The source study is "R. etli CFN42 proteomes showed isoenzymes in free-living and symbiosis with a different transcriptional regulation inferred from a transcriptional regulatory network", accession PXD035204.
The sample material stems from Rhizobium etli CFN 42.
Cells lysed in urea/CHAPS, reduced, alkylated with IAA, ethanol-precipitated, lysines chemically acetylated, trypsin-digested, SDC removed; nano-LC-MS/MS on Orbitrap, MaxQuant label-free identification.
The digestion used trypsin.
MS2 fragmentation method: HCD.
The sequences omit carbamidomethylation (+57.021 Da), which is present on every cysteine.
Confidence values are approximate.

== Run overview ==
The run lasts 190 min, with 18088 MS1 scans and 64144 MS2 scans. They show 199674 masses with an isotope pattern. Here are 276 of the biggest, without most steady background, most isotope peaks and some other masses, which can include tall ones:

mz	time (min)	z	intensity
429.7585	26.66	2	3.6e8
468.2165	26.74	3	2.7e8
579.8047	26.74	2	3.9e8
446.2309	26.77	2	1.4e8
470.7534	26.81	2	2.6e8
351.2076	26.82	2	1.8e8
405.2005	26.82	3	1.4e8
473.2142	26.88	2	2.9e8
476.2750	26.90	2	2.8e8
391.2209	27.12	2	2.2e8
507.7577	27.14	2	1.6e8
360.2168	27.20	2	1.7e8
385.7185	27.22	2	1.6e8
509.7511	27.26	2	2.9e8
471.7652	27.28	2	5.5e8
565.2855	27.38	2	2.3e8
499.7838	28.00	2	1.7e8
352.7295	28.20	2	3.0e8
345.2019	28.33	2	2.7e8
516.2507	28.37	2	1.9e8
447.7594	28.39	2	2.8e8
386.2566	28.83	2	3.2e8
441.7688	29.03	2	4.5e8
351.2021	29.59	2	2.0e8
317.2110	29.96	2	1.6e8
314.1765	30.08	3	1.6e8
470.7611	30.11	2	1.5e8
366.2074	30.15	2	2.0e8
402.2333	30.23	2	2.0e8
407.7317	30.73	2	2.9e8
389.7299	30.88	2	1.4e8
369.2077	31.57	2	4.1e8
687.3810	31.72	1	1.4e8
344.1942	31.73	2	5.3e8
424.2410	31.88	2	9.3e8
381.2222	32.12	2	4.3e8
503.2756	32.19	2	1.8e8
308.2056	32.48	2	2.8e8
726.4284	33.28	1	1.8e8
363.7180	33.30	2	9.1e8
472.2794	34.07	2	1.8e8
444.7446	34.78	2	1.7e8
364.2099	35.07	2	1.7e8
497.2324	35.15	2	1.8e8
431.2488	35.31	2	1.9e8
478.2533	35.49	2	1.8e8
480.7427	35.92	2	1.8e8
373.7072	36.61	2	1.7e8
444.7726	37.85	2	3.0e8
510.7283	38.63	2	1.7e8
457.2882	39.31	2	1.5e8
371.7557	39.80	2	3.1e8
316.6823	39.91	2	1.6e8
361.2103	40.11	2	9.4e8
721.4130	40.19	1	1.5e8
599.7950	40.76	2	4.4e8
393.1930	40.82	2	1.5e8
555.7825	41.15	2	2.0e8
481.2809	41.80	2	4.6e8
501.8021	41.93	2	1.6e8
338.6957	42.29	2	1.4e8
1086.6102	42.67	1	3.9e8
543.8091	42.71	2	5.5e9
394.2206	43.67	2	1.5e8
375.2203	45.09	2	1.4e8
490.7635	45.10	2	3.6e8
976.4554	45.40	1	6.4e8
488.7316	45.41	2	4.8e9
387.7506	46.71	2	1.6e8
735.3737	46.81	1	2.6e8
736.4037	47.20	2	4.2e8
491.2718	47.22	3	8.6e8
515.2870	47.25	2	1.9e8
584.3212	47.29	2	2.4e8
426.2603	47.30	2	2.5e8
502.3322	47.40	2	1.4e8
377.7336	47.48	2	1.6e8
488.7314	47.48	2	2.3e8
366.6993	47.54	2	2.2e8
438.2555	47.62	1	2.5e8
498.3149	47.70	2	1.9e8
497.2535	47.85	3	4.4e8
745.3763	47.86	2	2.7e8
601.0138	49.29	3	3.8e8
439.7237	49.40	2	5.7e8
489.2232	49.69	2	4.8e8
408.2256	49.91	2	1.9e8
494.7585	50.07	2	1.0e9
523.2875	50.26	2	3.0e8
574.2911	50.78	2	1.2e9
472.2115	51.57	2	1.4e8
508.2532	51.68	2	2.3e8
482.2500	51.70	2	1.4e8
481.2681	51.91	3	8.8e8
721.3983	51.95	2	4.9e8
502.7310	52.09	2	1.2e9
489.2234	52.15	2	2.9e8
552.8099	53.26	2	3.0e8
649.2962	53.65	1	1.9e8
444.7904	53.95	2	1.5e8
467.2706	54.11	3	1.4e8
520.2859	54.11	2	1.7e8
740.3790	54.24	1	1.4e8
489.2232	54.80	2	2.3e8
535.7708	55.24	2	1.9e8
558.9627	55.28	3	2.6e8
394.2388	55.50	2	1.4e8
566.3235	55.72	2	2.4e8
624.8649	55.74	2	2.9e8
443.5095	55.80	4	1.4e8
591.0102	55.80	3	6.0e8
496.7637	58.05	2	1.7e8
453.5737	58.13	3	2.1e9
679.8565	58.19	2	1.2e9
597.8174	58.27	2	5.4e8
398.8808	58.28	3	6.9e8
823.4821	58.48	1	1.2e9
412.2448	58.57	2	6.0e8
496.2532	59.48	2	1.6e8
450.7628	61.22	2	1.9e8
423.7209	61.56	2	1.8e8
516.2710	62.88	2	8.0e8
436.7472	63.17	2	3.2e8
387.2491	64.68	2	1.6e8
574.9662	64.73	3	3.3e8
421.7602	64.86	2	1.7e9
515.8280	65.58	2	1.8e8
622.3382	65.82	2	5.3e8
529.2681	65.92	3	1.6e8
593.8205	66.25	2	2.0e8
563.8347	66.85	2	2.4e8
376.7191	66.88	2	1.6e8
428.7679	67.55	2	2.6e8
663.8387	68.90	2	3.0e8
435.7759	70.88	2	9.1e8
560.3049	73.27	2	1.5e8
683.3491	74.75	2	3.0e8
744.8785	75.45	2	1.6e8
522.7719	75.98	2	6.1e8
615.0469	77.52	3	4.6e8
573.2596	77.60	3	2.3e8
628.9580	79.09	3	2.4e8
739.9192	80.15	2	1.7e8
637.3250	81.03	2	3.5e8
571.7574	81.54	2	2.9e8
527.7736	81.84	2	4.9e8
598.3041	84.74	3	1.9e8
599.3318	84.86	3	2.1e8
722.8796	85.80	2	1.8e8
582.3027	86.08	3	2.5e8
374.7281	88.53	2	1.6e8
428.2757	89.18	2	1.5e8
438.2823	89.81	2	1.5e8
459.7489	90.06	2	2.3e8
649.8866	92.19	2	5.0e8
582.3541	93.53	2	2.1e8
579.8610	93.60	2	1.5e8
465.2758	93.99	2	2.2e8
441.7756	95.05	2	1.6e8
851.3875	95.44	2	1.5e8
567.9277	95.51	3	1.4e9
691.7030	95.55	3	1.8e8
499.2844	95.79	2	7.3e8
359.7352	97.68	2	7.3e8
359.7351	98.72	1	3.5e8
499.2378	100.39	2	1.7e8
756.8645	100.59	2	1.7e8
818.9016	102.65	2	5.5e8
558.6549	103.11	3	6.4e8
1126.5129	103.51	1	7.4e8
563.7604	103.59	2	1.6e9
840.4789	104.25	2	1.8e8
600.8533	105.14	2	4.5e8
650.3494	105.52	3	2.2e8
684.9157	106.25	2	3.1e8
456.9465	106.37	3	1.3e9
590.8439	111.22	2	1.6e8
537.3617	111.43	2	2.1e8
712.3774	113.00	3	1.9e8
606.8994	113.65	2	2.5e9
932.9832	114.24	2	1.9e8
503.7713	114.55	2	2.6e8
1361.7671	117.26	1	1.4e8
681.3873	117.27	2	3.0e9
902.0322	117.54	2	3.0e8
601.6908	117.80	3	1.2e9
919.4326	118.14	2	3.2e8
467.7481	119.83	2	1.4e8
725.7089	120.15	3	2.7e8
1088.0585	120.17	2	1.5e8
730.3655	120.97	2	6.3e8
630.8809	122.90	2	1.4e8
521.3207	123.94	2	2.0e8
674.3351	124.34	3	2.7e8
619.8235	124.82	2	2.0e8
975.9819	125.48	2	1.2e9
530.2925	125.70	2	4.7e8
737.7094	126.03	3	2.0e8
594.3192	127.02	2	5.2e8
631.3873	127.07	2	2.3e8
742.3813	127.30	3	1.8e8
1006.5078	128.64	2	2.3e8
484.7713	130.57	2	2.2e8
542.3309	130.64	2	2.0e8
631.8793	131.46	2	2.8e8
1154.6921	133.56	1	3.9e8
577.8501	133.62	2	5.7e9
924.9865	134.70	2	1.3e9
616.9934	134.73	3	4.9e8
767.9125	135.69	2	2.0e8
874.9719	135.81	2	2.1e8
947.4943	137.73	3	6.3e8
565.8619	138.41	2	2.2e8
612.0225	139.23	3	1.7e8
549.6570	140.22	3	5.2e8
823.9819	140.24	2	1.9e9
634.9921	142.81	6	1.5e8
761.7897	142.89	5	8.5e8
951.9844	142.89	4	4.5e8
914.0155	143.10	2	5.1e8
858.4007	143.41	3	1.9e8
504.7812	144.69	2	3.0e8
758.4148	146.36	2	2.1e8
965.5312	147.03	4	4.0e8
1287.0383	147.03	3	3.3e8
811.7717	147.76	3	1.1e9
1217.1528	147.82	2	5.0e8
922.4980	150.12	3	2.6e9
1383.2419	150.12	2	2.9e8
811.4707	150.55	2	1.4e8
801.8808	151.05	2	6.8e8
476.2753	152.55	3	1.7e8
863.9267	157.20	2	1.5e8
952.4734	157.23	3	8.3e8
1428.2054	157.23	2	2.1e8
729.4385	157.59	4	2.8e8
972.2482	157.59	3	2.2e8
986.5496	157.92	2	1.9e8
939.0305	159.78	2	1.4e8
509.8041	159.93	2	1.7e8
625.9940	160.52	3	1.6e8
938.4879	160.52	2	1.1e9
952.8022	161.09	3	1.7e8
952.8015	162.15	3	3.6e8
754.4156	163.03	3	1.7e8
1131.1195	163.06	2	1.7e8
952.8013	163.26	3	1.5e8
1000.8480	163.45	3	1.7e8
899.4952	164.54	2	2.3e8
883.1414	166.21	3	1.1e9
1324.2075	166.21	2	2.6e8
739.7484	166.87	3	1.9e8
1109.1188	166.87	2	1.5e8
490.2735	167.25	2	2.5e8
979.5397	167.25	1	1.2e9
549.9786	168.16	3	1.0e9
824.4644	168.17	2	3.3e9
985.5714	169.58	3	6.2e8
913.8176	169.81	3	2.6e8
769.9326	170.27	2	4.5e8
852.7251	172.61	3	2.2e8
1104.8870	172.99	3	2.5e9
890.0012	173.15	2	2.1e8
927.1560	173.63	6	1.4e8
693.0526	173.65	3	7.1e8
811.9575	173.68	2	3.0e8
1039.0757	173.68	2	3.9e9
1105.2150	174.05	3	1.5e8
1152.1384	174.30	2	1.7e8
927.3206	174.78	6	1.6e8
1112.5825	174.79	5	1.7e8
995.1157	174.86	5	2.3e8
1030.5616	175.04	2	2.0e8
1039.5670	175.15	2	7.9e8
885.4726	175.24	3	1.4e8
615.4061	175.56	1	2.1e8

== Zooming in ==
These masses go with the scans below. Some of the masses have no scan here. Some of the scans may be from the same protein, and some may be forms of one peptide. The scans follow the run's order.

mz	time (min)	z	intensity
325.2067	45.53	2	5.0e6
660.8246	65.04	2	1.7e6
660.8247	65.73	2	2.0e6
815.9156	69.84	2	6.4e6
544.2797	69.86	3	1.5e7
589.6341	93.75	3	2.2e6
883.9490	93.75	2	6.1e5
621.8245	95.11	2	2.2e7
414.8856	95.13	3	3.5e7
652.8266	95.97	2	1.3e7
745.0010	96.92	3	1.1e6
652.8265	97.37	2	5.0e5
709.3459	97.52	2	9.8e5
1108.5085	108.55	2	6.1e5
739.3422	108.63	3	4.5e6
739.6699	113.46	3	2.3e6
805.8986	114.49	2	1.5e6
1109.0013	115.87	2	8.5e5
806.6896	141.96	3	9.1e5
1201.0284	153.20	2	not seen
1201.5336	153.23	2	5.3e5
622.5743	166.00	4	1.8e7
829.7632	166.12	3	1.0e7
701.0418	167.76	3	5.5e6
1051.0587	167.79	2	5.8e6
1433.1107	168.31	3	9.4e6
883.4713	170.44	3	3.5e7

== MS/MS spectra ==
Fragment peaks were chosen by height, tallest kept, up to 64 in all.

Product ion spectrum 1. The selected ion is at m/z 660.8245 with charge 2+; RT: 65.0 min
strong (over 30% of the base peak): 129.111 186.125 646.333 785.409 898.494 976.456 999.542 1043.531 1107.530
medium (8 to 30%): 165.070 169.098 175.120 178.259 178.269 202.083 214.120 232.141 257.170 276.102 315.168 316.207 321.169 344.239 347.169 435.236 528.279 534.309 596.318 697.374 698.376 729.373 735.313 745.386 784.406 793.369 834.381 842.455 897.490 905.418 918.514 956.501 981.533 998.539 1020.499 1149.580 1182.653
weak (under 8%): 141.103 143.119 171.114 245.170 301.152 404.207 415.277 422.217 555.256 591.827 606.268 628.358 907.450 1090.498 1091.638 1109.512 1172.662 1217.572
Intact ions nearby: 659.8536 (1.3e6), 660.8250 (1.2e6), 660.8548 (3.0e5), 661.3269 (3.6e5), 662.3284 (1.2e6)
Assignments: 175.120 y1+ +R, 435.236 y3+ +PY, 646.333 y5+ +PN, 793.369 y6+ +M(+15.99), 1020.499 y8+ +NL, 1107.530 y9+ +S, 214.120 b2+ +NV, 301.152 b3+ +S, 528.279 b5+ +NL, 729.373 y6-CH4SO+, 842.455 y7-CH4SO+, 956.501 y8-CH4SO+, 1043.531 y9-CH4SO+, 1090.498 y9-NH3+, 186.125 a2+, 315.168 int(SNL)
Suggested sequence: NVSNLM(+15.99)PNPYR (99%)
Protein: Sensor protein FixL (fixL, Q9FDG2)

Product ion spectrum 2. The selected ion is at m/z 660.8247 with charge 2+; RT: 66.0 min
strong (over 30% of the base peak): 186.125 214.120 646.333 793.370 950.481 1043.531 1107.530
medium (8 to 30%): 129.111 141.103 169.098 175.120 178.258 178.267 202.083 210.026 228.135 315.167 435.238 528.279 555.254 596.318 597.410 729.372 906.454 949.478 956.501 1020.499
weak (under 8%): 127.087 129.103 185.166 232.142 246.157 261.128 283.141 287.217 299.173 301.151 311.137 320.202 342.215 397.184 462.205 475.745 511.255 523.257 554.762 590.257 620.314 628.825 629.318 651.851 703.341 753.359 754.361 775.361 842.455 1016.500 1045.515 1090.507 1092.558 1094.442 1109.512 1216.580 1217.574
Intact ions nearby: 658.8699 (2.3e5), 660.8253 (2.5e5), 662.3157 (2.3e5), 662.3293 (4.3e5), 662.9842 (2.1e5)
The same precursor as scan 1. Recurring here: scan 1's b3+, b5+, y1+, y3+, y5+, y6+, y8+ and y9+.
Assignments: 175.120 y1+ +R, 435.238 y3+ +PY, 646.333 y5+ +PN, 793.370 y6+ +M(+15.99), 397.184 y6++, 906.454 y7+ +L, 1020.499 y8+ +N, 1107.530 y9+ +S, 214.120 b2+ +NV, 301.151 b3+ +S, 528.279 b5+ +NL, 729.372 y6-CH4SO+, 842.455 y7-CH4SO+, 956.501 y8-CH4SO+, 1043.531 y9-CH4SO+, 1090.507 y9-NH3+, 283.141 b3-H2O+, 511.255 b5-NH3+, 754.361 b7-H2O+, 186.125 a2+, 628.825 parent-CH4SO++, 202.083 int(SN), 228.135 int(NL), 261.128 int(LM(+15.99)), 315.167 int(SNL), 462.205 int(SNLM(+15.99))
Suggested sequence: NVSNLM(+15.99)PNPYR (99%)
Protein: Sensor protein FixL (fixL, Q9FDG2)

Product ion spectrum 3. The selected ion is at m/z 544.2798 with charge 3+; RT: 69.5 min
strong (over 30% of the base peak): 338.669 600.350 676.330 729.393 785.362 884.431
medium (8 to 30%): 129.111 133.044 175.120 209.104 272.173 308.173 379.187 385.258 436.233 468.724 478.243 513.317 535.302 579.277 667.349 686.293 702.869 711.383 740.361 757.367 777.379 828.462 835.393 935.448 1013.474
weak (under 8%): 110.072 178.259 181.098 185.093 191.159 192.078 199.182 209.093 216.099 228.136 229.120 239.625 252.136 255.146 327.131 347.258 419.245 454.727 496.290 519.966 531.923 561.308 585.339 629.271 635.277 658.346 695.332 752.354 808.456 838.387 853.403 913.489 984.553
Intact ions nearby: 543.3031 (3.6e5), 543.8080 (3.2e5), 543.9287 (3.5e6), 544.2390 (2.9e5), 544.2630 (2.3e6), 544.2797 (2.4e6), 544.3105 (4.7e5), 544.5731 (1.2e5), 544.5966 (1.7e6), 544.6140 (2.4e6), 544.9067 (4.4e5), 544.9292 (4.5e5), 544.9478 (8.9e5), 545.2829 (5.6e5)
Assignments: 175.120 y1+ +R, 272.173 y2+ +P, 385.258 y3+ +L, 513.317 y4+ +Q, 600.350 y5+ +S, 729.393 y6+ +E, 828.462 y7+ +V, 984.553 y9+ +GV, 561.308 y10++ +H, 667.349 y12++ +PD, 702.869 y13++ +A, 255.146 y2-NH3+, 496.290 y4-NH3+, 711.383 y6-H2O+, 658.346 y12-H2O++, 209.093 b2-H2O+, 629.271 b6-H2O+, 686.293 b7-H2O+, 785.362 b8-H2O+, 884.431 b9-H2O+, 1013.474 b10-H2O+, 216.099 int(SQ), 229.120 int(VE), 110.072 immonium H
Suggested sequence: EPAPDHGVVESQLPR (99%)
Protein: Sensor protein FixL (fixL, Q9FDG2)
Looks chimeric with: AHVQVCGTTPCMLR, 3+, precursor 543.93. Ions: 209.104 b2+, 308.173 b3+, 419.245 y3+, 436.233 b4+, 535.302 b5+, 579.277 y4+, 676.330 y5+, 695.332 b6+, 752.354 b7+, 777.379 y6+, 853.403 b8+, 935.448 y8+

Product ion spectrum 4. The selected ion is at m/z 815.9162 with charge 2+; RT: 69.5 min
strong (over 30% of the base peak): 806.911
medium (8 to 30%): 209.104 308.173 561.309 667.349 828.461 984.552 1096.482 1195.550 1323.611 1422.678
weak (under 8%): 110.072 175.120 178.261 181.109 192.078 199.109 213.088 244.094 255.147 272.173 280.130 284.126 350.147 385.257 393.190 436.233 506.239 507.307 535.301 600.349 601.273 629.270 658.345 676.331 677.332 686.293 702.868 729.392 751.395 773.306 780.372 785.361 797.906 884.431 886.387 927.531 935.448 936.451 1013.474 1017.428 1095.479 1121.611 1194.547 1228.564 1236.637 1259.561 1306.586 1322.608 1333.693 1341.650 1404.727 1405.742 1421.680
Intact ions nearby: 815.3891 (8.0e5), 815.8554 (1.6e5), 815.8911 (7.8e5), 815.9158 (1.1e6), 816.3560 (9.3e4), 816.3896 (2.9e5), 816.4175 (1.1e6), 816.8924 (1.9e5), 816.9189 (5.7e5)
The same neutral mass as scan 3, in a different charge state and at about the same time. The peaks in common include scan 3's y3+, y5+, y6+, y7+, y9+, y10++, y12++ and y13++.
Assignments: 175.120 y1+ +R, 272.173 y2+ +P, 385.257 y3+ +L, 600.349 y5+ +SQ, 729.392 y6+ +E, 828.461 y7+ +V, 927.531 y8+ +V, 984.552 y9+ +G, 1121.611 y10+ +H, 561.309 y10++, 1236.637 y11+ +D, 1333.693 y12+ +P, 667.349 y12++, 1404.727 y13+ +A, 702.868 y13++, 751.395 y14++ +P, 255.147 y2-NH3+, 658.345 y12-H2O++, 280.130 b3-H2O+, 629.270 b6-H2O+, 686.293 b7-H2O+, 785.361 b8-H2O+, 884.431 b9-H2O+, 1013.474 b10-H2O+, 1228.564 b12-H2O+, 1341.650 b13-H2O+, 199.109 a2+, 806.911 parent-H2O++, 213.088 int(PD), 284.126 int(APD), 350.147 int(PDH), 506.239 int(PDHGV), 110.072 immonium H, 1405.742 y13+ isotope
Suggested sequence: EPAPDHGVVESQLPR (99%)
Protein: Sensor protein FixL (fixL, Q9FDG2)
Looks chimeric with: AHVQVCGTTPCMLR, 2+, precursor 815.39. Ions: 209.104 b2+, 308.173 b3+, 436.233 b4+, 535.301 b5+, 676.331 y5+, 935.448 y8+, 1095.479 y9+, 1194.547 y10+, 1322.608 y11+, 1421.680 y12+

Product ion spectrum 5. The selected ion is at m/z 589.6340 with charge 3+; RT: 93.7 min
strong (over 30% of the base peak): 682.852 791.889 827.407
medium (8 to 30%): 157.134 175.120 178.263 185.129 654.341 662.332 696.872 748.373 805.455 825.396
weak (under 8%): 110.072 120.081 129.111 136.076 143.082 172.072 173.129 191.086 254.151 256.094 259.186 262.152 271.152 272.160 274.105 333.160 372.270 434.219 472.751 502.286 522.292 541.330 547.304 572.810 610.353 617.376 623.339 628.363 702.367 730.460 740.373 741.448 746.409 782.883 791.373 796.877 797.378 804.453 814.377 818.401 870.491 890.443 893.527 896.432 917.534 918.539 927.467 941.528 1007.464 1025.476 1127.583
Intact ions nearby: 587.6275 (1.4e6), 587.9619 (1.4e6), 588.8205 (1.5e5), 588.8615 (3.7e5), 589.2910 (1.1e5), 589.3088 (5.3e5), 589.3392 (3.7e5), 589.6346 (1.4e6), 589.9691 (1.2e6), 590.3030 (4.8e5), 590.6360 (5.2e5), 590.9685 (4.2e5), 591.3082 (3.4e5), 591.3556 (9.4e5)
Assignments: 175.120 y1+ +R, 502.286 y4+ +NGR, 702.367 y6+ +AE, 472.751 y8++ +LE, 572.810 y10++ +TV, 654.341 y11++ +Y, 682.852 y12++ +G, 748.373 y13++ +M, 791.889 y14++ +S, 827.407 y15++ +A, 185.129 b2+ +LA, 272.160 b3+ +S, 814.377 y7-NH3+, 927.467 y8-NH3+, 1127.583 y10-NH3+, 782.883 y14-H2O++, 818.401 y15-H2O++, 254.151 b3-H2O+, 157.134 a2+, 172.072 int(NG), 136.076 immonium Y
Suggested sequence: LASMGYTVLEAENGRR (99%)
Protein: Sensor protein FixL (fixL, Q9FDG2)

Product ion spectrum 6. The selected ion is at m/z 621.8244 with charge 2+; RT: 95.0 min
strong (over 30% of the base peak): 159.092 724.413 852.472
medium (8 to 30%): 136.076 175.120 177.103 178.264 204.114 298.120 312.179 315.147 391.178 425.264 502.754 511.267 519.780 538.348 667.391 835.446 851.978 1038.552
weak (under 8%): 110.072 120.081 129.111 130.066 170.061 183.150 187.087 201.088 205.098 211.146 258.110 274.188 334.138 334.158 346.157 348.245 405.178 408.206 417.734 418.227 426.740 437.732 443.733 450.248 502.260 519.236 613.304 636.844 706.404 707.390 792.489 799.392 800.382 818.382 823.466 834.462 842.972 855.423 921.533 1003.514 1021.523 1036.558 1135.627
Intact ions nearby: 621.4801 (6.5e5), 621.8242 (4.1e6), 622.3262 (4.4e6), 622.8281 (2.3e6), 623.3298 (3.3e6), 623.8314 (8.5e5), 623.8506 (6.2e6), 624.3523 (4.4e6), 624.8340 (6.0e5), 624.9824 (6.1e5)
Assignments: 175.120 y1+ +R, 312.179 y2+ +H, 425.264 y3+ +I, 538.348 y4+ +I, 667.391 y5+ +E, 724.413 y6+ +G, 852.472 y7+ +Q, 426.740 y7++, 1038.552 y8+ +W, 519.780 y8++, 205.098 b2+ +GF, 391.178 b3+ +W, 519.236 b4+ +Q, 818.382 b7+ +GEI, 706.404 y6-H2O+, 707.390 y6-NH3+, 834.462 y7-H2O+, 835.446 y7-NH3+, 417.734 y7-H2O++, 418.227 y7-NH3++, 1021.523 y8-NH3+, 511.267 y8-NH3++, 187.087 b2-H2O+, 800.382 b7-H2O+, 177.103 a2+, 315.147 int(WQ), 334.158 int(FW), 110.072 immonium H, 120.081 immonium F, 159.092 immonium W
Suggested sequence: GFWQGEIIHR (99%)
Protein: Sensor protein FixL (fixL, Q9FDG2)

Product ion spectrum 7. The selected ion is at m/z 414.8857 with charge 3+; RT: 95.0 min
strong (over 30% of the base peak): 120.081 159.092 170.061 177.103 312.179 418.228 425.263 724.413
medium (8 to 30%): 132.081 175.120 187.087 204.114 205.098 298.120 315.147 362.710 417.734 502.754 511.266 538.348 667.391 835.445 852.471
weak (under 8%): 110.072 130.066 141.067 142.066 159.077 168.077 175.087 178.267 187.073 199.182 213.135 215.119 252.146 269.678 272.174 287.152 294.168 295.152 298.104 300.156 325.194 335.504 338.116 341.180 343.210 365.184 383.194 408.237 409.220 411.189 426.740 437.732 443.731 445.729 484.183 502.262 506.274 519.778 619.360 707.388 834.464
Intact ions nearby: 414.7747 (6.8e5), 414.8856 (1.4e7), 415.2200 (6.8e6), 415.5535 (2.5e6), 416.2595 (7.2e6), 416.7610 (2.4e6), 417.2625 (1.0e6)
The same neutral mass as scan 6, in a different charge state and at about the same time. Recurring here: scan 6's y2+, y3+, y4+, y5+, y6+, y7+, y7++ and y8++.
Assignments: 175.120 y1+ +R, 312.179 y2+ +H, 425.263 y3+ +I, 213.135 y3++, 538.348 y4+ +I, 269.678 y4++, 667.391 y5+ +E, 724.413 y6+ +G, 362.710 y6++, 852.471 y7+ +Q, 426.740 y7++, 519.778 y8++ +W, 205.098 b2+ +GF, 294.168 y2-H2O+, 295.152 y2-NH3+, 408.237 y3-NH3+, 325.194 y5-H2O++, 707.388 y6-NH3+, 834.464 y7-H2O+, 835.445 y7-NH3+, 417.734 y7-H2O++, 418.228 y7-NH3++, 511.266 y8-NH3++, 187.087 b2-H2O+, 177.103 a2+, 159.077 int(GE-CO), 187.073 int(GE), 287.152 int(WQ-CO), 300.156 int(GEI), 315.147 int(WQ), 110.072 immonium H, 120.081 immonium F, 159.092 immonium W
Suggested sequence: GFWQGEIIHR (99%)
Protein: Sensor protein FixL (fixL, Q9FDG2)

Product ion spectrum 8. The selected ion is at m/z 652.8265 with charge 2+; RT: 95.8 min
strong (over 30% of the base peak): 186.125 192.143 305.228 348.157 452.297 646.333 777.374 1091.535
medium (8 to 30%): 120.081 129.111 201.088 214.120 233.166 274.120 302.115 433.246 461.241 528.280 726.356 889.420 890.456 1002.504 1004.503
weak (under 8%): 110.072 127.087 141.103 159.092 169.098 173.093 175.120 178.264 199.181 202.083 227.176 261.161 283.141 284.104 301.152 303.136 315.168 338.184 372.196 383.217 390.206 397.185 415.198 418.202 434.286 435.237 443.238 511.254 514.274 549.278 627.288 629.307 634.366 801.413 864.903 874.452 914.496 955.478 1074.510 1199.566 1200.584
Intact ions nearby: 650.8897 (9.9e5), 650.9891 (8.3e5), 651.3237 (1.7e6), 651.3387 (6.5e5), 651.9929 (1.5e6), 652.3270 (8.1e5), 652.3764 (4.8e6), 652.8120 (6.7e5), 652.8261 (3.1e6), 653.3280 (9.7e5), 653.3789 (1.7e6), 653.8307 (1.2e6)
Against scan 1, this peptide measures about 16.00 Da lighter. Shared peaks include that scan's b2+, b3+, b5+, y1+, y3+ and y5+. Shifted by that mass: that scan's y6+ to 777.374, y8+ to 1004.503, y9+ to 1091.535.
Assignments: 175.120 y1+ +R, 338.184 y2+ +Y, 435.237 y3+ +P, 549.278 y4+ +N, 646.333 y5+ +P, 777.374 y6+ +M, 890.456 y7+ +L, 1004.503 y8+ +N, 1091.535 y9+ +S, 214.120 b2+ +NV, 301.152 b3+ +S, 415.198 b4+ +N, 528.280 b5+ +L, 629.307 y5-NH3+, 1074.510 y9-NH3+, 283.141 b3-H2O+, 397.185 b4-H2O+, 511.254 b5-NH3+, 186.125 a2+, 315.168 int(SNL)
Suggested sequence: NVSNLMPNPYR (99%)
Protein: Sensor protein FixL (fixL, Q9FDG2)

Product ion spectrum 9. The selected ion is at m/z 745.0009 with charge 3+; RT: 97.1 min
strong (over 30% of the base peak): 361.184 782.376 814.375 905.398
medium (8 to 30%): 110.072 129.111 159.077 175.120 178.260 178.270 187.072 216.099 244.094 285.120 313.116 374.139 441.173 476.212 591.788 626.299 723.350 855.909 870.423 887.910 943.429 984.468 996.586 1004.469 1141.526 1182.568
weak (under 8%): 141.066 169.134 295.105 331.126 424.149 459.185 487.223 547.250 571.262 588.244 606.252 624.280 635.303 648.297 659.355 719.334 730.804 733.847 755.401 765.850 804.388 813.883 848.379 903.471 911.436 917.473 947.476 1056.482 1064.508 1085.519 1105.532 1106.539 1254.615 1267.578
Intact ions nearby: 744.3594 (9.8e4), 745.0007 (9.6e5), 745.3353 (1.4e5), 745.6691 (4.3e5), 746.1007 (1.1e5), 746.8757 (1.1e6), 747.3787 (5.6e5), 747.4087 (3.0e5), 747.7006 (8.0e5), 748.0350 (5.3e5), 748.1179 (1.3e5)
Assignments: 175.120 y1+ +R, 361.184 y3+ +GE, 476.212 y4+ +N(+0.98), 547.250 y5+ +A, 648.297 y6+ +T, 719.334 y7+ +A, 848.379 y8+ +E, 905.398 y9+ +G, 1004.469 y10+ +V, 1141.526 y11+ +H, 571.262 y11++, 1254.615 y12+ +L, 765.850 y14++ +M(+15.99)E, 814.375 y15++ +P, 887.910 y16++ +F, 187.072 b2+ +AD, 244.094 b3+ +G, 331.126 b4+ +S, 459.185 b5+ +Q, 606.252 b6+ +F, 733.847 y14-CH4SO++, 782.376 y15-CH4SO++, 855.909 y16-CH4SO++, 943.429 y17-NH3++, 313.116 b4-H2O+, 441.173 b5-H2O+, 588.244 b6-H2O+, 159.077 a2+, 216.099 a3+, 374.139 int(PM(+15.99)E), 487.223 int(PM(+15.99)EL), 624.280 int(PM(+15.99)ELH), 723.350 int(PM(+15.99)ELHV), 110.072 immonium H
Suggested sequence: ADGSQFPM(+15.99)ELHVGEATAN(+0.98)GER (99%)
Protein: Sensor protein FixL (fixL, Q9FDG2)

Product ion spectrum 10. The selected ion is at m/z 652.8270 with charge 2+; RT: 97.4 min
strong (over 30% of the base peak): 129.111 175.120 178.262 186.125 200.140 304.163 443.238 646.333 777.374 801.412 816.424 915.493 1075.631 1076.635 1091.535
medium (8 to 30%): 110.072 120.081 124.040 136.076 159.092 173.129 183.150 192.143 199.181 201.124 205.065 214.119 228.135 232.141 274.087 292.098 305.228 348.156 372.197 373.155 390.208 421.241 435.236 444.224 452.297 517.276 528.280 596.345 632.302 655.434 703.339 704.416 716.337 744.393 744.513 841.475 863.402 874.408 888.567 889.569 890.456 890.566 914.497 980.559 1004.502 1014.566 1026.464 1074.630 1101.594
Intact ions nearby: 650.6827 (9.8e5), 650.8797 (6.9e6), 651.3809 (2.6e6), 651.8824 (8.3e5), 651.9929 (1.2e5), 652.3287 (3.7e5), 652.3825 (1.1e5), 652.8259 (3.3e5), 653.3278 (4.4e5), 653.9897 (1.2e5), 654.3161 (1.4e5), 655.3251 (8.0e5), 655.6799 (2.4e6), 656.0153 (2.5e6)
The same precursor as scan 8, but 2 min later. Recurring here: scan 8's b5+, y1+, y3+, y5+, y6+, y7+, y8+ and y9+.
Assignments: 175.120 y1+ +R, 435.236 y3+ +PY, 646.333 y5+ +PN, 777.374 y6+ +M, 890.456 y7+ +L, 1004.502 y8+ +N, 1091.535 y9+ +S, 214.119 b2+ +NV, 528.280 b5+ +SNL, 186.125 a2+, 136.076 immonium Y
Suggested sequence: NVSNLMPNPYR (99%)
Protein: Sensor protein FixL (fixL, Q9FDG2)
Looks chimeric with: GM(+15.99)SVVIADLGGDR, 2+, precursor 653.33. Ions: 205.065 b2+, 292.098 b3+, 517.276 y5+, 632.302 y6+, 703.339 y7+, 816.424 y8+, 915.493 y9+, 1014.566 y10+, 1101.594 y11+

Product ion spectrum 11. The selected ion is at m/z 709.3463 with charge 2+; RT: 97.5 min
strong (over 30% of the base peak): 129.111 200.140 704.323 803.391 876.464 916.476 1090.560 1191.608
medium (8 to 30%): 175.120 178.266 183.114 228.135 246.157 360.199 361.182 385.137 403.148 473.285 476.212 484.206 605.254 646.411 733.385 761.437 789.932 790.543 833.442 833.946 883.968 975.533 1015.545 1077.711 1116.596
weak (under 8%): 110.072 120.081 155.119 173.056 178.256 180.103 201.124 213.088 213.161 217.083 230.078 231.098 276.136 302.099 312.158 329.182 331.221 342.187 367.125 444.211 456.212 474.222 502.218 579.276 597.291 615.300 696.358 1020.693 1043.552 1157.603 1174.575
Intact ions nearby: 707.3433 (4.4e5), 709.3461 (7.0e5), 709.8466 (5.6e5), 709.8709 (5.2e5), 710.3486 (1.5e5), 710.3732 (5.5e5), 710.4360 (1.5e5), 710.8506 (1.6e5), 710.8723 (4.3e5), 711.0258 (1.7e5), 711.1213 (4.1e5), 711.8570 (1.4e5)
Assignments: 175.120 y1+ +R, 246.157 y2+ +A, 361.182 y3+ +D, 476.212 y4+ +D, 605.254 y5+ +E, 704.323 y6+ +V, 803.391 y7+ +V, 916.476 y8+ +L, 1015.545 y9+ +V, 1116.596 y10+ +T, 173.056 b2+ +GD, 302.099 b3+ +E, 403.148 b4+ +T, 502.218 b5+ +V, 615.300 b6+ +L, 385.137 b4-H2O+, 484.206 b5-H2O+, 597.291 b6-H2O+, 696.358 b7-H2O+, 474.222 a5+
Suggested sequence: GDETVLVVEDDAR (99%)
Protein: Sensor protein FixL (fixL, Q9FDG2)

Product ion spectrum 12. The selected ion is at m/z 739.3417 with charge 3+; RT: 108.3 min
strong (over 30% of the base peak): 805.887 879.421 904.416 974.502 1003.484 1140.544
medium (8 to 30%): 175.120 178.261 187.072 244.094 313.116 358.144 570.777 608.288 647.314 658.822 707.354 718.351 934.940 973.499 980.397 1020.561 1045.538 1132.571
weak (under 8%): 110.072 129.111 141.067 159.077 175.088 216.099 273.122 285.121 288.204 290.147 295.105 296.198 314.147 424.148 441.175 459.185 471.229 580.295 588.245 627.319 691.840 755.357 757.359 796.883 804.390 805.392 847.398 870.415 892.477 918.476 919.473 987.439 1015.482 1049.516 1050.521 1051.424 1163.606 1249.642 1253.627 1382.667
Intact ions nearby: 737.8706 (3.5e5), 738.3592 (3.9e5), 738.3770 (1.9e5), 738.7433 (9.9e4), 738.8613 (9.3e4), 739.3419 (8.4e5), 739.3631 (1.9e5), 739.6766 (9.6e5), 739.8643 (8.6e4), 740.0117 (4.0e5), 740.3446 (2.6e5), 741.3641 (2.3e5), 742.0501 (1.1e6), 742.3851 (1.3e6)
Compared with scan 9, this peptide measures about 16.98 Da lighter. Recurring here: that scan's b2+, b3+, b5+ and y1+. Shifted by that mass, divided by the ion's charge: that scan's y14++ to 757.359, y15++ to 805.887, y16++ to 879.421.
Assignments: 175.120 y1+ +R, 647.314 y6+, 718.351 y7+ +A, 847.398 y8+ +E, 904.416 y9+ +G, 1003.484 y10+ +V, 1140.544 y11+ +H, 570.777 y11++, 1253.627 y12+ +L, 627.319 y12++, 1382.667 y13+ +E, 691.840 y13++, 757.359 y14++ +M, 805.887 y15++ +P, 879.421 y16++ +F, 1015.482 y19++ +GSQ, 187.072 b2+ +AD, 244.094 b3+ +G, 459.185 b5+ +SQ, 796.883 y15-H2O++, 870.415 y16-H2O++, 934.940 y17-NH3++, 313.116 b4-H2O+, 441.175 b5-H2O+, 588.245 b6-H2O+, 159.077 a2+, 216.099 a3+, 273.122 int(GSQ), 358.144 int(PME), 471.229 int(PMEL), 608.288 int(PMELH), 707.354 int(PMELHV), 110.072 immonium H
Suggested sequence: ADGSQFPMELHVGEATANGER (99%)
Protein: Sensor protein FixL (fixL, Q9FDG2)

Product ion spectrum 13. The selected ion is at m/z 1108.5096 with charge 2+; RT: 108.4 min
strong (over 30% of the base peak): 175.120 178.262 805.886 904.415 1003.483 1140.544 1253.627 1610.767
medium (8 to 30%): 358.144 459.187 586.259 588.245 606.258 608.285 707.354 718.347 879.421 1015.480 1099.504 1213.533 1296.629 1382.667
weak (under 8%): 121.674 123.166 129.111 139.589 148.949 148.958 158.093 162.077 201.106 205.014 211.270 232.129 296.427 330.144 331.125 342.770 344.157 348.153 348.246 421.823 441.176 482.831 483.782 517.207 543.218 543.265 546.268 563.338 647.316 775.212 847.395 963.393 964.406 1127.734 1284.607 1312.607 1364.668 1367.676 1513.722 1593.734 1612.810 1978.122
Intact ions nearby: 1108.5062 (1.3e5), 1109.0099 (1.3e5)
Same neutral mass as scan 12, in a different charge state and at about the same time. Recurring here: scan 12's y9+, y10+, y11+, y12+, y13+, y15++, y16++ and y19++.
Assignments: 175.120 y1+ +R, 546.268 y5+, 647.316 y6+ +T, 718.347 y7+ +A, 847.395 y8+ +E, 904.415 y9+ +G, 1003.483 y10+ +V, 1140.544 y11+ +H, 1253.627 y12+ +L, 1382.667 y13+ +E, 1513.722 y14+ +M, 1610.767 y15+ +P, 805.886 y15++, 879.421 y16++ +F, 1015.480 y19++ +GSQ, 331.125 b4+, 459.187 b5+ +Q, 606.258 b6+ +F, 963.393 b9+ +PME, 1213.533 b11+ +LH, 1312.607 b12+ +V, 158.093 y1-NH3+, 344.157 y3-NH3+, 1364.668 y13-H2O+, 1593.734 y15-NH3+, 441.176 b5-H2O+, 588.245 b6-H2O+, 1284.607 a12+, 1099.504 parent-H2O++, 358.144 int(PME), 608.285 int(PMELH), 707.354 int(PMELHV)
Suggested sequence: ADGSQFPMELHVGEATANGER (99%)
Protein: Sensor protein FixL (fixL, Q9FDG2)

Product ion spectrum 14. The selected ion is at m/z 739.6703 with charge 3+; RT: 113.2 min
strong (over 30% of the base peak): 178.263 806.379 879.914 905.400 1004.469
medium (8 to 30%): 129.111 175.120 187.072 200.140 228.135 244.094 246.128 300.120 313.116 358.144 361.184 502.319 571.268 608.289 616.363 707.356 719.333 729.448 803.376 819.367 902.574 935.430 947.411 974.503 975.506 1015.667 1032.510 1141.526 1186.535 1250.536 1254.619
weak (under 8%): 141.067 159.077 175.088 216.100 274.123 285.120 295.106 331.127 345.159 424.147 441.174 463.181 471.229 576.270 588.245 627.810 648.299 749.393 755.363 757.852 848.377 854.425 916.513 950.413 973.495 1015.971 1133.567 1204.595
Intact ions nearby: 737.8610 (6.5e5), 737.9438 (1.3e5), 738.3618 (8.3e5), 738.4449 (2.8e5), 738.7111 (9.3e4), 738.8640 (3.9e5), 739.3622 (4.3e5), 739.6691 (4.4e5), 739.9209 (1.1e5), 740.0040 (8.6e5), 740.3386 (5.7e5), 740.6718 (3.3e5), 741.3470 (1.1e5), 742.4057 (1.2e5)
Relative to scan 13, this peptide measures about 0.98 Da heavier. Recurring here: scan 13's b4+ and y1+. Moved by the same mass: scan 13's y6+ to 648.299, y7+ to 719.333, y8+ to 848.377, y9+ to 905.400, y10+ to 1004.469.
Assignments: 175.120 y1+ +R, 361.184 y3+ +GE, 648.299 y6+ +TAN(+0.98), 719.333 y7+ +A, 848.377 y8+ +E, 905.400 y9+ +G, 1004.469 y10+ +V, 1141.526 y11+ +H, 571.268 y11++, 1254.619 y12+ +L, 627.810 y12++, 757.852 y14++ +ME, 806.379 y15++ +P, 879.914 y16++ +F, 1015.971 y19++ +GSQ, 187.072 b2+ +AD, 244.094 b3+ +G, 331.127 b4+ +S, 935.430 y17-NH3++, 313.116 b4-H2O+, 441.174 b5-H2O+, 588.245 b6-H2O+, 159.077 a2+, 216.100 a3+, 358.144 int(PME), 471.229 int(PMEL), 608.289 int(PMELH), 707.356 int(PMELHV)
Suggested sequence: ADGSQFPMELHVGEATAN(+0.98)GER (98%)
Protein: Sensor protein FixL (fixL, Q9FDG2)

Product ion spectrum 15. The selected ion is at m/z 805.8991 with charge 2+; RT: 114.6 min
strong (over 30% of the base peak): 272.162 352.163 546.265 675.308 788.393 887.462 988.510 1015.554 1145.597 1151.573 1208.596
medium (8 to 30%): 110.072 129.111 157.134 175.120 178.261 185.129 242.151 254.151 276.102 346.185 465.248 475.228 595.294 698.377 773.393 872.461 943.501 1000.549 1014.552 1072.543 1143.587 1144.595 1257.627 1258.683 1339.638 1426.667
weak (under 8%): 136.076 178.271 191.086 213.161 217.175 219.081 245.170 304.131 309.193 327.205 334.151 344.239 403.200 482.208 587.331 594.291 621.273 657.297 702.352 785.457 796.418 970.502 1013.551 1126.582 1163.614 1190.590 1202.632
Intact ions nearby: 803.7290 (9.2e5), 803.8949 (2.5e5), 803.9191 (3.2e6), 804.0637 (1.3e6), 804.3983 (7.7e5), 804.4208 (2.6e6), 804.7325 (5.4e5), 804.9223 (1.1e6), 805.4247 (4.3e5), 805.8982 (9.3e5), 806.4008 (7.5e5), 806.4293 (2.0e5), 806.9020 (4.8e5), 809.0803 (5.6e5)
Against scan 5, the neutral mass is about 156.10 Da lighter. The peaks in common include scan 5's b2+, b3+ and y1+. Moved by the same mass: scan 5's y4+ to 346.185 (y3+ here), y6+ to 546.265 (y5+ here).
Assignments: 175.120 y1+ +R, 346.185 y3+ +NG, 475.228 y4+ +E, 546.265 y5+ +A, 675.308 y6+ +E, 788.393 y7+ +L, 887.462 y8+ +V, 988.510 y9+ +T, 1151.573 y10+ +Y, 1208.596 y11+ +G, 1339.638 y12+ +M, 1426.667 y13+ +S, 185.129 b2+ +LA, 272.162 b3+ +S, 403.200 b4+ +M, 657.297 y6-H2O+, 970.502 y9-H2O+, 1190.590 y11-H2O+, 254.151 b3-H2O+, 157.134 a2+, 191.086 int(SM-CO), 213.161 int(VL), 219.081 int(SM), 276.102 int(SMG), 136.076 immonium Y
Suggested sequence: LASMGYTVLEAENGR (99%)
Protein: Sensor protein FixL (fixL, Q9FDG2)
Looks chimeric with: ALGLNAEAVADAQAAAR, 2+, precursor 806.43. Ions: 242.151 b3+, 587.331 y6+, 702.352 y7+, 773.393 y8+, 872.461 y9+, 943.501 y10+, 1072.543 y11+, 1143.587 y12+, 1257.627 y13+

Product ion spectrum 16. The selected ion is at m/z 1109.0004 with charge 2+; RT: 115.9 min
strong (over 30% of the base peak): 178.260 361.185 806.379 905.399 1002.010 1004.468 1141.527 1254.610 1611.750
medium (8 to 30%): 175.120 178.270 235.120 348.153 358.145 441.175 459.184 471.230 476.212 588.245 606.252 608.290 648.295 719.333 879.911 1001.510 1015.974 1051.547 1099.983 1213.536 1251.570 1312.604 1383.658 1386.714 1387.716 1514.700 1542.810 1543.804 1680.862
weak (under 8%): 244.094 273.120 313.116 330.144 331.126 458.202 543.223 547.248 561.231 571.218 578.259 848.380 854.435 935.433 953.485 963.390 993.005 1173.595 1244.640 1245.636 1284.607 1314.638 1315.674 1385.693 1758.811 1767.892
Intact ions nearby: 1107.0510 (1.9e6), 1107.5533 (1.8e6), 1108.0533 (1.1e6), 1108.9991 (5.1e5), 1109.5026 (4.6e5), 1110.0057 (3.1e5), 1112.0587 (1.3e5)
Same neutral mass as scan 14, in a different charge state, but 3 min later. Recurring here: that scan's y8+, y9+, y10+, y11+, y12+, y15++, y16++ and y19++.
Assignments: 175.120 y1+ +R, 361.185 y3+ +GE, 476.212 y4+ +N(+0.98), 547.248 y5+ +A, 648.295 y6+ +T, 719.333 y7+ +A, 848.380 y8+ +E, 905.399 y9+ +G, 1004.468 y10+ +V, 1141.527 y11+ +H, 1254.610 y12+ +L, 1383.658 y13+ +E, 1514.700 y14+ +M, 1611.750 y15+ +P, 806.379 y15++, 1758.811 y16+ +F, 879.911 y16++, 1015.974 y19++ +GSQ, 244.094 b3+ +ADG, 331.126 b4+ +S, 459.184 b5+ +Q, 606.252 b6+ +F, 963.390 b9+ +PME, 1213.536 b11+ +LH, 1312.604 b12+ +V, 458.202 y4-H2O+, 935.433 y17-NH3++, 313.116 b4-H2O+, 441.175 b5-H2O+, 588.245 b6-H2O+, 578.259 a6+, 1284.607 a12+, 273.120 int(GSQ), 358.145 int(PME), 471.230 int(PMEL), 608.290 int(PMELH)
Suggested sequence: ADGSQFPMELHVGEATAN(+0.98)GER (99%)
Protein: Sensor protein FixL (fixL, Q9FDG2)

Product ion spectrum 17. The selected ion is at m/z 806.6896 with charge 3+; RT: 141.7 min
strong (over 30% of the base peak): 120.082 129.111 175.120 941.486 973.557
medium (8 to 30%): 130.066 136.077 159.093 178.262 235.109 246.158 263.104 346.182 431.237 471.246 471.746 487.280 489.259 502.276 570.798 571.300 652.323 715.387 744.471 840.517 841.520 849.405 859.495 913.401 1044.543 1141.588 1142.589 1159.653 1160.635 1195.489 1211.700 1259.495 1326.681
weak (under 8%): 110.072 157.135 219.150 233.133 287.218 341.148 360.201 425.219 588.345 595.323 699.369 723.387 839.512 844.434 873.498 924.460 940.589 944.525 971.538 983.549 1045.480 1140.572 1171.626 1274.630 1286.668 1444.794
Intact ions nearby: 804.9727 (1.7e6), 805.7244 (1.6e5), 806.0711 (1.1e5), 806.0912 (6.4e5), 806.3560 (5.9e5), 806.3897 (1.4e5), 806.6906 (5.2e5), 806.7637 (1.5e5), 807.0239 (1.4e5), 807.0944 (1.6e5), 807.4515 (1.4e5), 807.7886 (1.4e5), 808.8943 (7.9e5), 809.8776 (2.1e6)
Assignments: 175.120 y1+ +R, 246.158 y2+ +A, 489.259 y4+ +GW, 652.323 y5+ +Y, 913.401 y7+ +NM(+15.99), 1259.495 y10+ +GCE, 263.104 b2+ +FD, 1045.480 b9+, 471.246 y4-H2O+, 849.405 y7-CH4SO+, 235.109 a2+, 110.072 immonium H, 120.082 immonium F, 136.077 immonium Y, 159.093 immonium W
Suggested sequence: FDGTITHWSIGCENM(+15.99)YGWAR selected as M+1 (90%)
Protein: Sensor protein FixL (fixL, Q9FDG2)

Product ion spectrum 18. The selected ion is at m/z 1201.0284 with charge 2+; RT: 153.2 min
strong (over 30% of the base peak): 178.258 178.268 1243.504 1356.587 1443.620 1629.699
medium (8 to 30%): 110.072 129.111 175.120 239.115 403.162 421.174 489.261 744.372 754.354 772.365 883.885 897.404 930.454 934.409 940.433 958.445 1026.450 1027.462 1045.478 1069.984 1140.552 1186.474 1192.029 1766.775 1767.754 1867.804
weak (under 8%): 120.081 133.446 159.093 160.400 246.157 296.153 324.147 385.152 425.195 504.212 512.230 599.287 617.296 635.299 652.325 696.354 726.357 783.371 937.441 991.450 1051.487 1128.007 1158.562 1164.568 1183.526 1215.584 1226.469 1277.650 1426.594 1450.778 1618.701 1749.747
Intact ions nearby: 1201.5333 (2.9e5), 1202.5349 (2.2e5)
Assignments: 175.120 y1+ +R, 246.157 y2+ +A, 489.261 y4+ +GW, 652.325 y5+ +Y, 783.371 y6+ +M, 897.404 y7+ +N, 1026.450 y8+ +E, 1186.474 y9+ +C, 1243.504 y10+ +G, 1356.587 y11+ +I, 1443.620 y12+ +S, 1629.699 y13+ +W, 1766.775 y14+ +H, 883.885 y14++, 1867.804 y15+ +T, 934.409 y15++, 1069.984 y18++ +GTI, 421.174 b4+, 772.365 b7+ +ITH, 958.445 b8+ +W, 1045.478 b9+ +S, 1158.562 b10+ +I, 1215.584 b11+ +G, 1618.701 b14+ +CEN, 1749.747 b15+ +M, 1226.469 y10-NH3+, 1426.594 y12-NH3+, 403.162 b4-H2O+, 617.296 b6-H2O+, 754.354 b7-H2O+, 940.433 b8-H2O+, 1027.462 b9-H2O+, 1140.552 b10-H2O+, 599.287 b11-H2O++, 744.372 a7+, 930.454 a8+, 1192.029 parent-H2O++, 239.115 int(TH), 296.153 int(HW-CO), 324.147 int(HW), 425.195 int(THW), 512.230 int(THWS), 110.072 immonium H, 120.081 immonium F, 159.093 immonium W
Suggested sequence: FDGTITHWSIGCENMYGWAR (99%)
Protein: Sensor protein FixL (fixL, Q9FDG2)

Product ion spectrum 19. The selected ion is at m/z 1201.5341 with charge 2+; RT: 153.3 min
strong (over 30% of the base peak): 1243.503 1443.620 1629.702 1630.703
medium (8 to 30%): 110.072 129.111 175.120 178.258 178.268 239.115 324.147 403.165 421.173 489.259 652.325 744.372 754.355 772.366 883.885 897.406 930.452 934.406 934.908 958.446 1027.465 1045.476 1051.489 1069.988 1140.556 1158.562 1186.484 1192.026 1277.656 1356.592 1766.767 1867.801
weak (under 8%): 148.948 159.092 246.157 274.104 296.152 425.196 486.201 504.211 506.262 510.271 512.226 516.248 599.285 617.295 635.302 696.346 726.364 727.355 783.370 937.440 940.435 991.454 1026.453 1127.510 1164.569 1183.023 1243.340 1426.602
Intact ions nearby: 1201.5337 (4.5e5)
Assignments: 175.120 y1+ +R, 246.157 y2+ +A, 489.259 y4+ +GW, 652.325 y5+ +Y, 783.370 y6+ +M, 897.406 y7+ +N, 1026.453 y8+ +E, 1186.484 y9+ +C, 1243.503 y10+ +G, 1356.592 y11+ +I, 1443.620 y12+ +S, 1629.702 y13+ +W, 1766.767 y14+ +H, 883.885 y14++, 1867.801 y15+ +T, 934.406 y15++, 1069.988 y18++ +GTI, 1127.510 y19++ +D, 421.173 b4+, 635.302 b6+ +IT, 772.366 b7+ +H, 958.446 b8+ +W, 1045.476 b9+ +S, 1158.562 b10+ +I, 1426.602 y12-NH3+, 403.165 b4-H2O+, 516.248 b5-H2O+, 617.295 b6-H2O+, 754.355 b7-H2O+, 940.435 b8-H2O+, 1027.465 b9-H2O+, 1140.556 b10-H2O+, 599.285 b11-H2O++, 744.372 a7+, 930.452 a8+, 1192.026 parent-H2O++, 239.115 int(TH), 274.104 int(DGT), 296.152 int(HW-CO), 324.147 int(HW), 425.196 int(THW), 512.226 int(THWS), 110.072 immonium H, 159.092 immonium W, 934.908 y15++ isotope, 1630.703 y13+ isotope
Suggested sequence: FDGTITHWSIGCENMYGWAR selected as M+1 (99%)
Protein: Sensor protein FixL (fixL, Q9FDG2)

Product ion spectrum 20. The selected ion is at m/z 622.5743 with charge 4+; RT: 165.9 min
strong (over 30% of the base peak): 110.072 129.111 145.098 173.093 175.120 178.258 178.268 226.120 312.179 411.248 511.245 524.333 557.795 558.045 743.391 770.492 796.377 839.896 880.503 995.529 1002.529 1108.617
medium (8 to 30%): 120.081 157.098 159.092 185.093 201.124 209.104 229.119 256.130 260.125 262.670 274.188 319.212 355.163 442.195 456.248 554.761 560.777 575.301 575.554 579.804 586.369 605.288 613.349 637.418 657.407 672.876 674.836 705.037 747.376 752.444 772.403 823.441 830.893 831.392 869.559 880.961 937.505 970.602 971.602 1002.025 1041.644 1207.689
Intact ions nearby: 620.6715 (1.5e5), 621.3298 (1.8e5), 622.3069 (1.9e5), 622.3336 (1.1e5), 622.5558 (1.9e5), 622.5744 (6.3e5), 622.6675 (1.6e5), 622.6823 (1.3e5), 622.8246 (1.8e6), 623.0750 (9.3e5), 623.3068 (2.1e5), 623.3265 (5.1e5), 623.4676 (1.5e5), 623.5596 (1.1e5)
Assignments: 175.120 y1+ +R, 312.179 y2+ +H, 411.248 y3+ +V, 524.333 y4+ +L, 262.670 y4++, 637.418 y5+ +I, 319.212 y5++, 752.444 y6+ +D, 880.503 y8+ +GA, 995.529 y9+ +D, 1108.617 y10+ +L, 1207.689 y11+ +V, 672.876 y12++ +H, 823.441 y15++ +AMV, 880.961 y16++ +D, 937.505 y17++ +L, 1002.025 y18++ +E, 743.391 y20+++ +PQ, 557.795 y20++++, 772.403 y21+++ +S, 173.093 b2+ +TA, 260.125 b3+ +S, 145.098 a2+, 157.098 int(SP-CO), 185.093 int(SP), 201.124 int(LD-CO), 226.120 int(PQ), 229.119 int(LD), 256.130 int(ASP), 355.163 int(PQE), 442.195 int(SPQE), 110.072 immonium H, 558.045 y20++++ isotope, 1002.529 y18++ isotope
Suggested sequence: TASPQELDAMVHVLDGADILVHR (99%)
Protein: Sensor protein FixL (fixL, Q9FDG2)

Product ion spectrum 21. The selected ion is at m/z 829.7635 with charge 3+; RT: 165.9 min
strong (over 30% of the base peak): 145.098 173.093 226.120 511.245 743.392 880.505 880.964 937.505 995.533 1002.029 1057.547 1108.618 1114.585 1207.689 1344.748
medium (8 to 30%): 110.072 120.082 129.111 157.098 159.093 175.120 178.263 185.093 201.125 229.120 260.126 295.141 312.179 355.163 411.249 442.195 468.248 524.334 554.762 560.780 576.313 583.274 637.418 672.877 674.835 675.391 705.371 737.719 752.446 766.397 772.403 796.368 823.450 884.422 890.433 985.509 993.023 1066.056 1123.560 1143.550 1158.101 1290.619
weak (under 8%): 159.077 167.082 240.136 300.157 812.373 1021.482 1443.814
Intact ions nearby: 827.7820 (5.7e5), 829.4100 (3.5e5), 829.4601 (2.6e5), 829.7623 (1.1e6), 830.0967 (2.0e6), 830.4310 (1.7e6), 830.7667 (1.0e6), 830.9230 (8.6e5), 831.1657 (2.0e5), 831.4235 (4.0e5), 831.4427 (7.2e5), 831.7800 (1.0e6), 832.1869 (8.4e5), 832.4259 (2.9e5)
The same neutral mass as scan 20, in a different charge state and at about the same time. Shared peaks include scan 20's y11+, y12++, y15++, y16++, y17++, y18++, y20+++ and y21+++.
Assignments: 175.120 y1+ +R, 312.179 y2+ +H, 411.249 y3+ +V, 524.334 y4+ +L, 637.418 y5+ +I, 752.446 y6+ +D, 880.505 y8+ +GA, 995.533 y9+ +D, 1108.618 y10+ +L, 1207.689 y11+ +V, 1344.748 y12+ +H, 672.877 y12++, 1443.814 y13+ +V, 823.450 y15++ +AM, 880.964 y16++ +D, 937.505 y17++ +L, 1002.029 y18++ +E, 1066.056 y19++ +Q, 1114.585 y20++ +P, 743.392 y20+++, 1158.101 y21++ +S, 772.403 y21+++, 173.093 b2+ +TA, 260.126 b3+ +S, 1143.550 b11+, 993.023 y18-H2O++, 1057.547 y19-NH3++, 145.098 a2+, 157.098 int(SP-CO), 159.077 int(AS), 167.082 int(SP-H2O), 185.093 int(SP), 201.125 int(LD-CO), 226.120 int(PQ), 229.120 int(LD), 300.157 int(LDA), 355.163 int(PQE), 442.195 int(SPQE), 468.248 int(PQEL), 583.274 int(PQELD), 110.072 immonium H
Suggested sequence: TASPQELDAMVHVLDGADILVHR (99%)
Protein: Sensor protein FixL (fixL, Q9FDG2)

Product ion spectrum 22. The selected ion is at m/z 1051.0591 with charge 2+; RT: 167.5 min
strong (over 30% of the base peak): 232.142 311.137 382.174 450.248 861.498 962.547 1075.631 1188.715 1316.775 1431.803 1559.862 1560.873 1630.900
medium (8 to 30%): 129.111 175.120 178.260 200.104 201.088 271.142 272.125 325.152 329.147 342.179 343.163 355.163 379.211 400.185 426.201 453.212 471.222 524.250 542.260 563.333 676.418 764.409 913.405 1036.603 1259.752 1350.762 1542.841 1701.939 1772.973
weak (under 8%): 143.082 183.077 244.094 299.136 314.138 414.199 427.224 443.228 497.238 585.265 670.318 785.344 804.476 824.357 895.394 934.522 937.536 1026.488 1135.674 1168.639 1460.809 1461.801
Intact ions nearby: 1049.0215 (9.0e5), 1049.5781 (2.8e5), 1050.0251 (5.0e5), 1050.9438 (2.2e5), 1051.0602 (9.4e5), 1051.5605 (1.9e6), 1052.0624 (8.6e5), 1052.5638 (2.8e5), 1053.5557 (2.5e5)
Assignments: 175.120 y1+ +R, 232.142 y2+ +G, 379.211 y3+ +F, 450.248 y4+ +A, 563.333 y5+ +L, 676.418 y6+ +L, 804.476 y7+ +Q, 861.498 y8+ +G, 962.547 y9+ +T, 1075.631 y10+ +L, 1188.715 y11+ +I, 1259.752 y12+ +A, 1316.775 y13+ +G, 1431.803 y14+ +D, 1559.862 y15+ +Q, 1630.900 y16+ +A, 1701.939 y17+ +A, 1772.973 y18+ +A, 201.088 b2+ +EA, 329.147 b3+ +Q, 400.185 b4+ +A, 471.222 b5+ +A, 542.260 b6+ +A, 670.318 b7+ +Q, 785.344 b8+ +D, 913.405 b10+ +GA, 1026.488 b11+ +I, 1542.841 y15-NH3+, 183.077 b2-H2O+, 311.137 b3-H2O+, 382.174 b4-H2O+, 453.212 b5-H2O+, 524.250 b6-H2O+, 824.357 b9-H2O+, 895.394 b10-H2O+, 443.228 a5+, 143.082 int(AA), 200.104 int(AQ), 244.094 int(QD), 271.142 int(AQA), 342.179 int(AQAA), 1560.873 y15+ isotope
Suggested sequence: EAQAAAQDGAILTGQLLAFGR (99%)
Protein: Sensor protein FixL (fixL, Q9FDG2)

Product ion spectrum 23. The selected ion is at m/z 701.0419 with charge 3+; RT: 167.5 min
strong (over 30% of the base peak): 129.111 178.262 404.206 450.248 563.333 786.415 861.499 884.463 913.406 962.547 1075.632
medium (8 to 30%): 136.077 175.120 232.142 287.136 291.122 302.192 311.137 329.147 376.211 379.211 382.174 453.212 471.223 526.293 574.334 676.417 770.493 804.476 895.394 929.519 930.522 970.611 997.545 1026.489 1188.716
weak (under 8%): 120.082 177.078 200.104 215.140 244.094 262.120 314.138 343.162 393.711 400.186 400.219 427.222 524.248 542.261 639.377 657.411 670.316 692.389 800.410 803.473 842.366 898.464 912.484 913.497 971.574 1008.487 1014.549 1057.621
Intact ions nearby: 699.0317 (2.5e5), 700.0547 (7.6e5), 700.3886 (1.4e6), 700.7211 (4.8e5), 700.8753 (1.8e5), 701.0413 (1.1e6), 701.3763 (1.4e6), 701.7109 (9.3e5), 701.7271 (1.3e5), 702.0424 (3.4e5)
The same neutral mass as scan 22, at another charge and at about the same time. Recurring here: scan 22's y4+, y5+, y6+, y7+, y8+, y9+, y10+ and y11+.
Assignments: 175.120 y1+ +R, 232.142 y2+ +G, 379.211 y3+ +F, 450.248 y4+ +A, 563.333 y5+ +L, 676.417 y6+ +L, 804.476 y7+ +Q, 861.499 y8+ +G, 962.547 y9+ +T, 1075.632 y10+ +L, 1188.716 y11+ +I, 329.147 b3+ +EAQ, 400.186 b4+ +A, 471.223 b5+ +A, 542.261 b6+ +A, 670.316 b7+ +Q, 842.366 b9+ +DG, 913.406 b10+ +A, 1026.489 b11+ +I, 1057.621 y10-H2O+, 311.137 b3-H2O+, 382.174 b4-H2O+, 453.212 b5-H2O+, 524.248 b6-H2O+, 895.394 b10-H2O+, 1008.487 b11-H2O+, 200.104 int(AQ), 215.140 int(LT), 244.094 int(QD), 287.136 int(TGQ), 400.219 int(LTGQ), 120.082 immonium F
Suggested sequence: EAQAAAQDGAILTGQLLAFGR (99%)
Protein: Sensor protein FixL (fixL, Q9FDG2)

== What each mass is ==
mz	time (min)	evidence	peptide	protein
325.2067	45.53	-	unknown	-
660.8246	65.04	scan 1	NVSNLM(+15.99)PNPYR	fixL
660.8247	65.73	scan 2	NVSNLM(+15.99)PNPYR	fixL
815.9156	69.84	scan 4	EPAPDHGVVESQLPR	fixL
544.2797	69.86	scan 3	EPAPDHGVVESQLPR	fixL
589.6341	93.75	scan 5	LASMGYTVLEAENGRR	fixL
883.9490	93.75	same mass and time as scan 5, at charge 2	LASMGYTVLEAENGRR	fixL
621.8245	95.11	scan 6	GFWQGEIIHR	fixL
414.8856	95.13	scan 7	GFWQGEIIHR	fixL
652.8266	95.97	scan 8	NVSNLMPNPYR	fixL
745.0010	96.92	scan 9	ADGSQFPM(+15.99)ELHVGEATAN(+0.98)GER	fixL
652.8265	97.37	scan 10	NVSNLMPNPYR	fixL
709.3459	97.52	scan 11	GDETVLVVEDDAR	fixL
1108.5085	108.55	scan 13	ADGSQFPMELHVGEATANGER	fixL
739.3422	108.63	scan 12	ADGSQFPMELHVGEATANGER	fixL
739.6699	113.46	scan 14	ADGSQFPMELHVGEATAN(+0.98)GER	fixL
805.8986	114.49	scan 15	LASMGYTVLEAENGR	fixL
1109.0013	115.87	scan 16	ADGSQFPMELHVGEATAN(+0.98)GER	fixL
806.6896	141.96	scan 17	FDGTITHWSIGCENM(+15.99)YGWAR selected as M+1	fixL
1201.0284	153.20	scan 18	FDGTITHWSIGCENMYGWAR	fixL
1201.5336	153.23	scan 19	FDGTITHWSIGCENMYGWAR selected as M+1	fixL
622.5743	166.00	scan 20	TASPQELDAMVHVLDGADILVHR	fixL
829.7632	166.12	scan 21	TASPQELDAMVHVLDGADILVHR	fixL
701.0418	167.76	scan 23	EAQAAAQDGAILTGQLLAFGR	fixL
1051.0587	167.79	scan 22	EAQAAAQDGAILTGQLLAFGR	fixL
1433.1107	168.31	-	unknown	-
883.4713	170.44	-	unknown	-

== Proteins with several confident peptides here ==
- Scans 1, 2, 3, 4, 5, 6, 7, 8, 9, 10, 11, 12, 13, 14, 15, 16, 17, 18, 19, 20, 21, 22 and 23: 10 peptides of Sensor protein FixL (fixL, Q9FDG2). These scans cover residues 10-52, 83-92, 183-193, 223-243, 311-331, 505-532 and 541-556 of its 641 residues.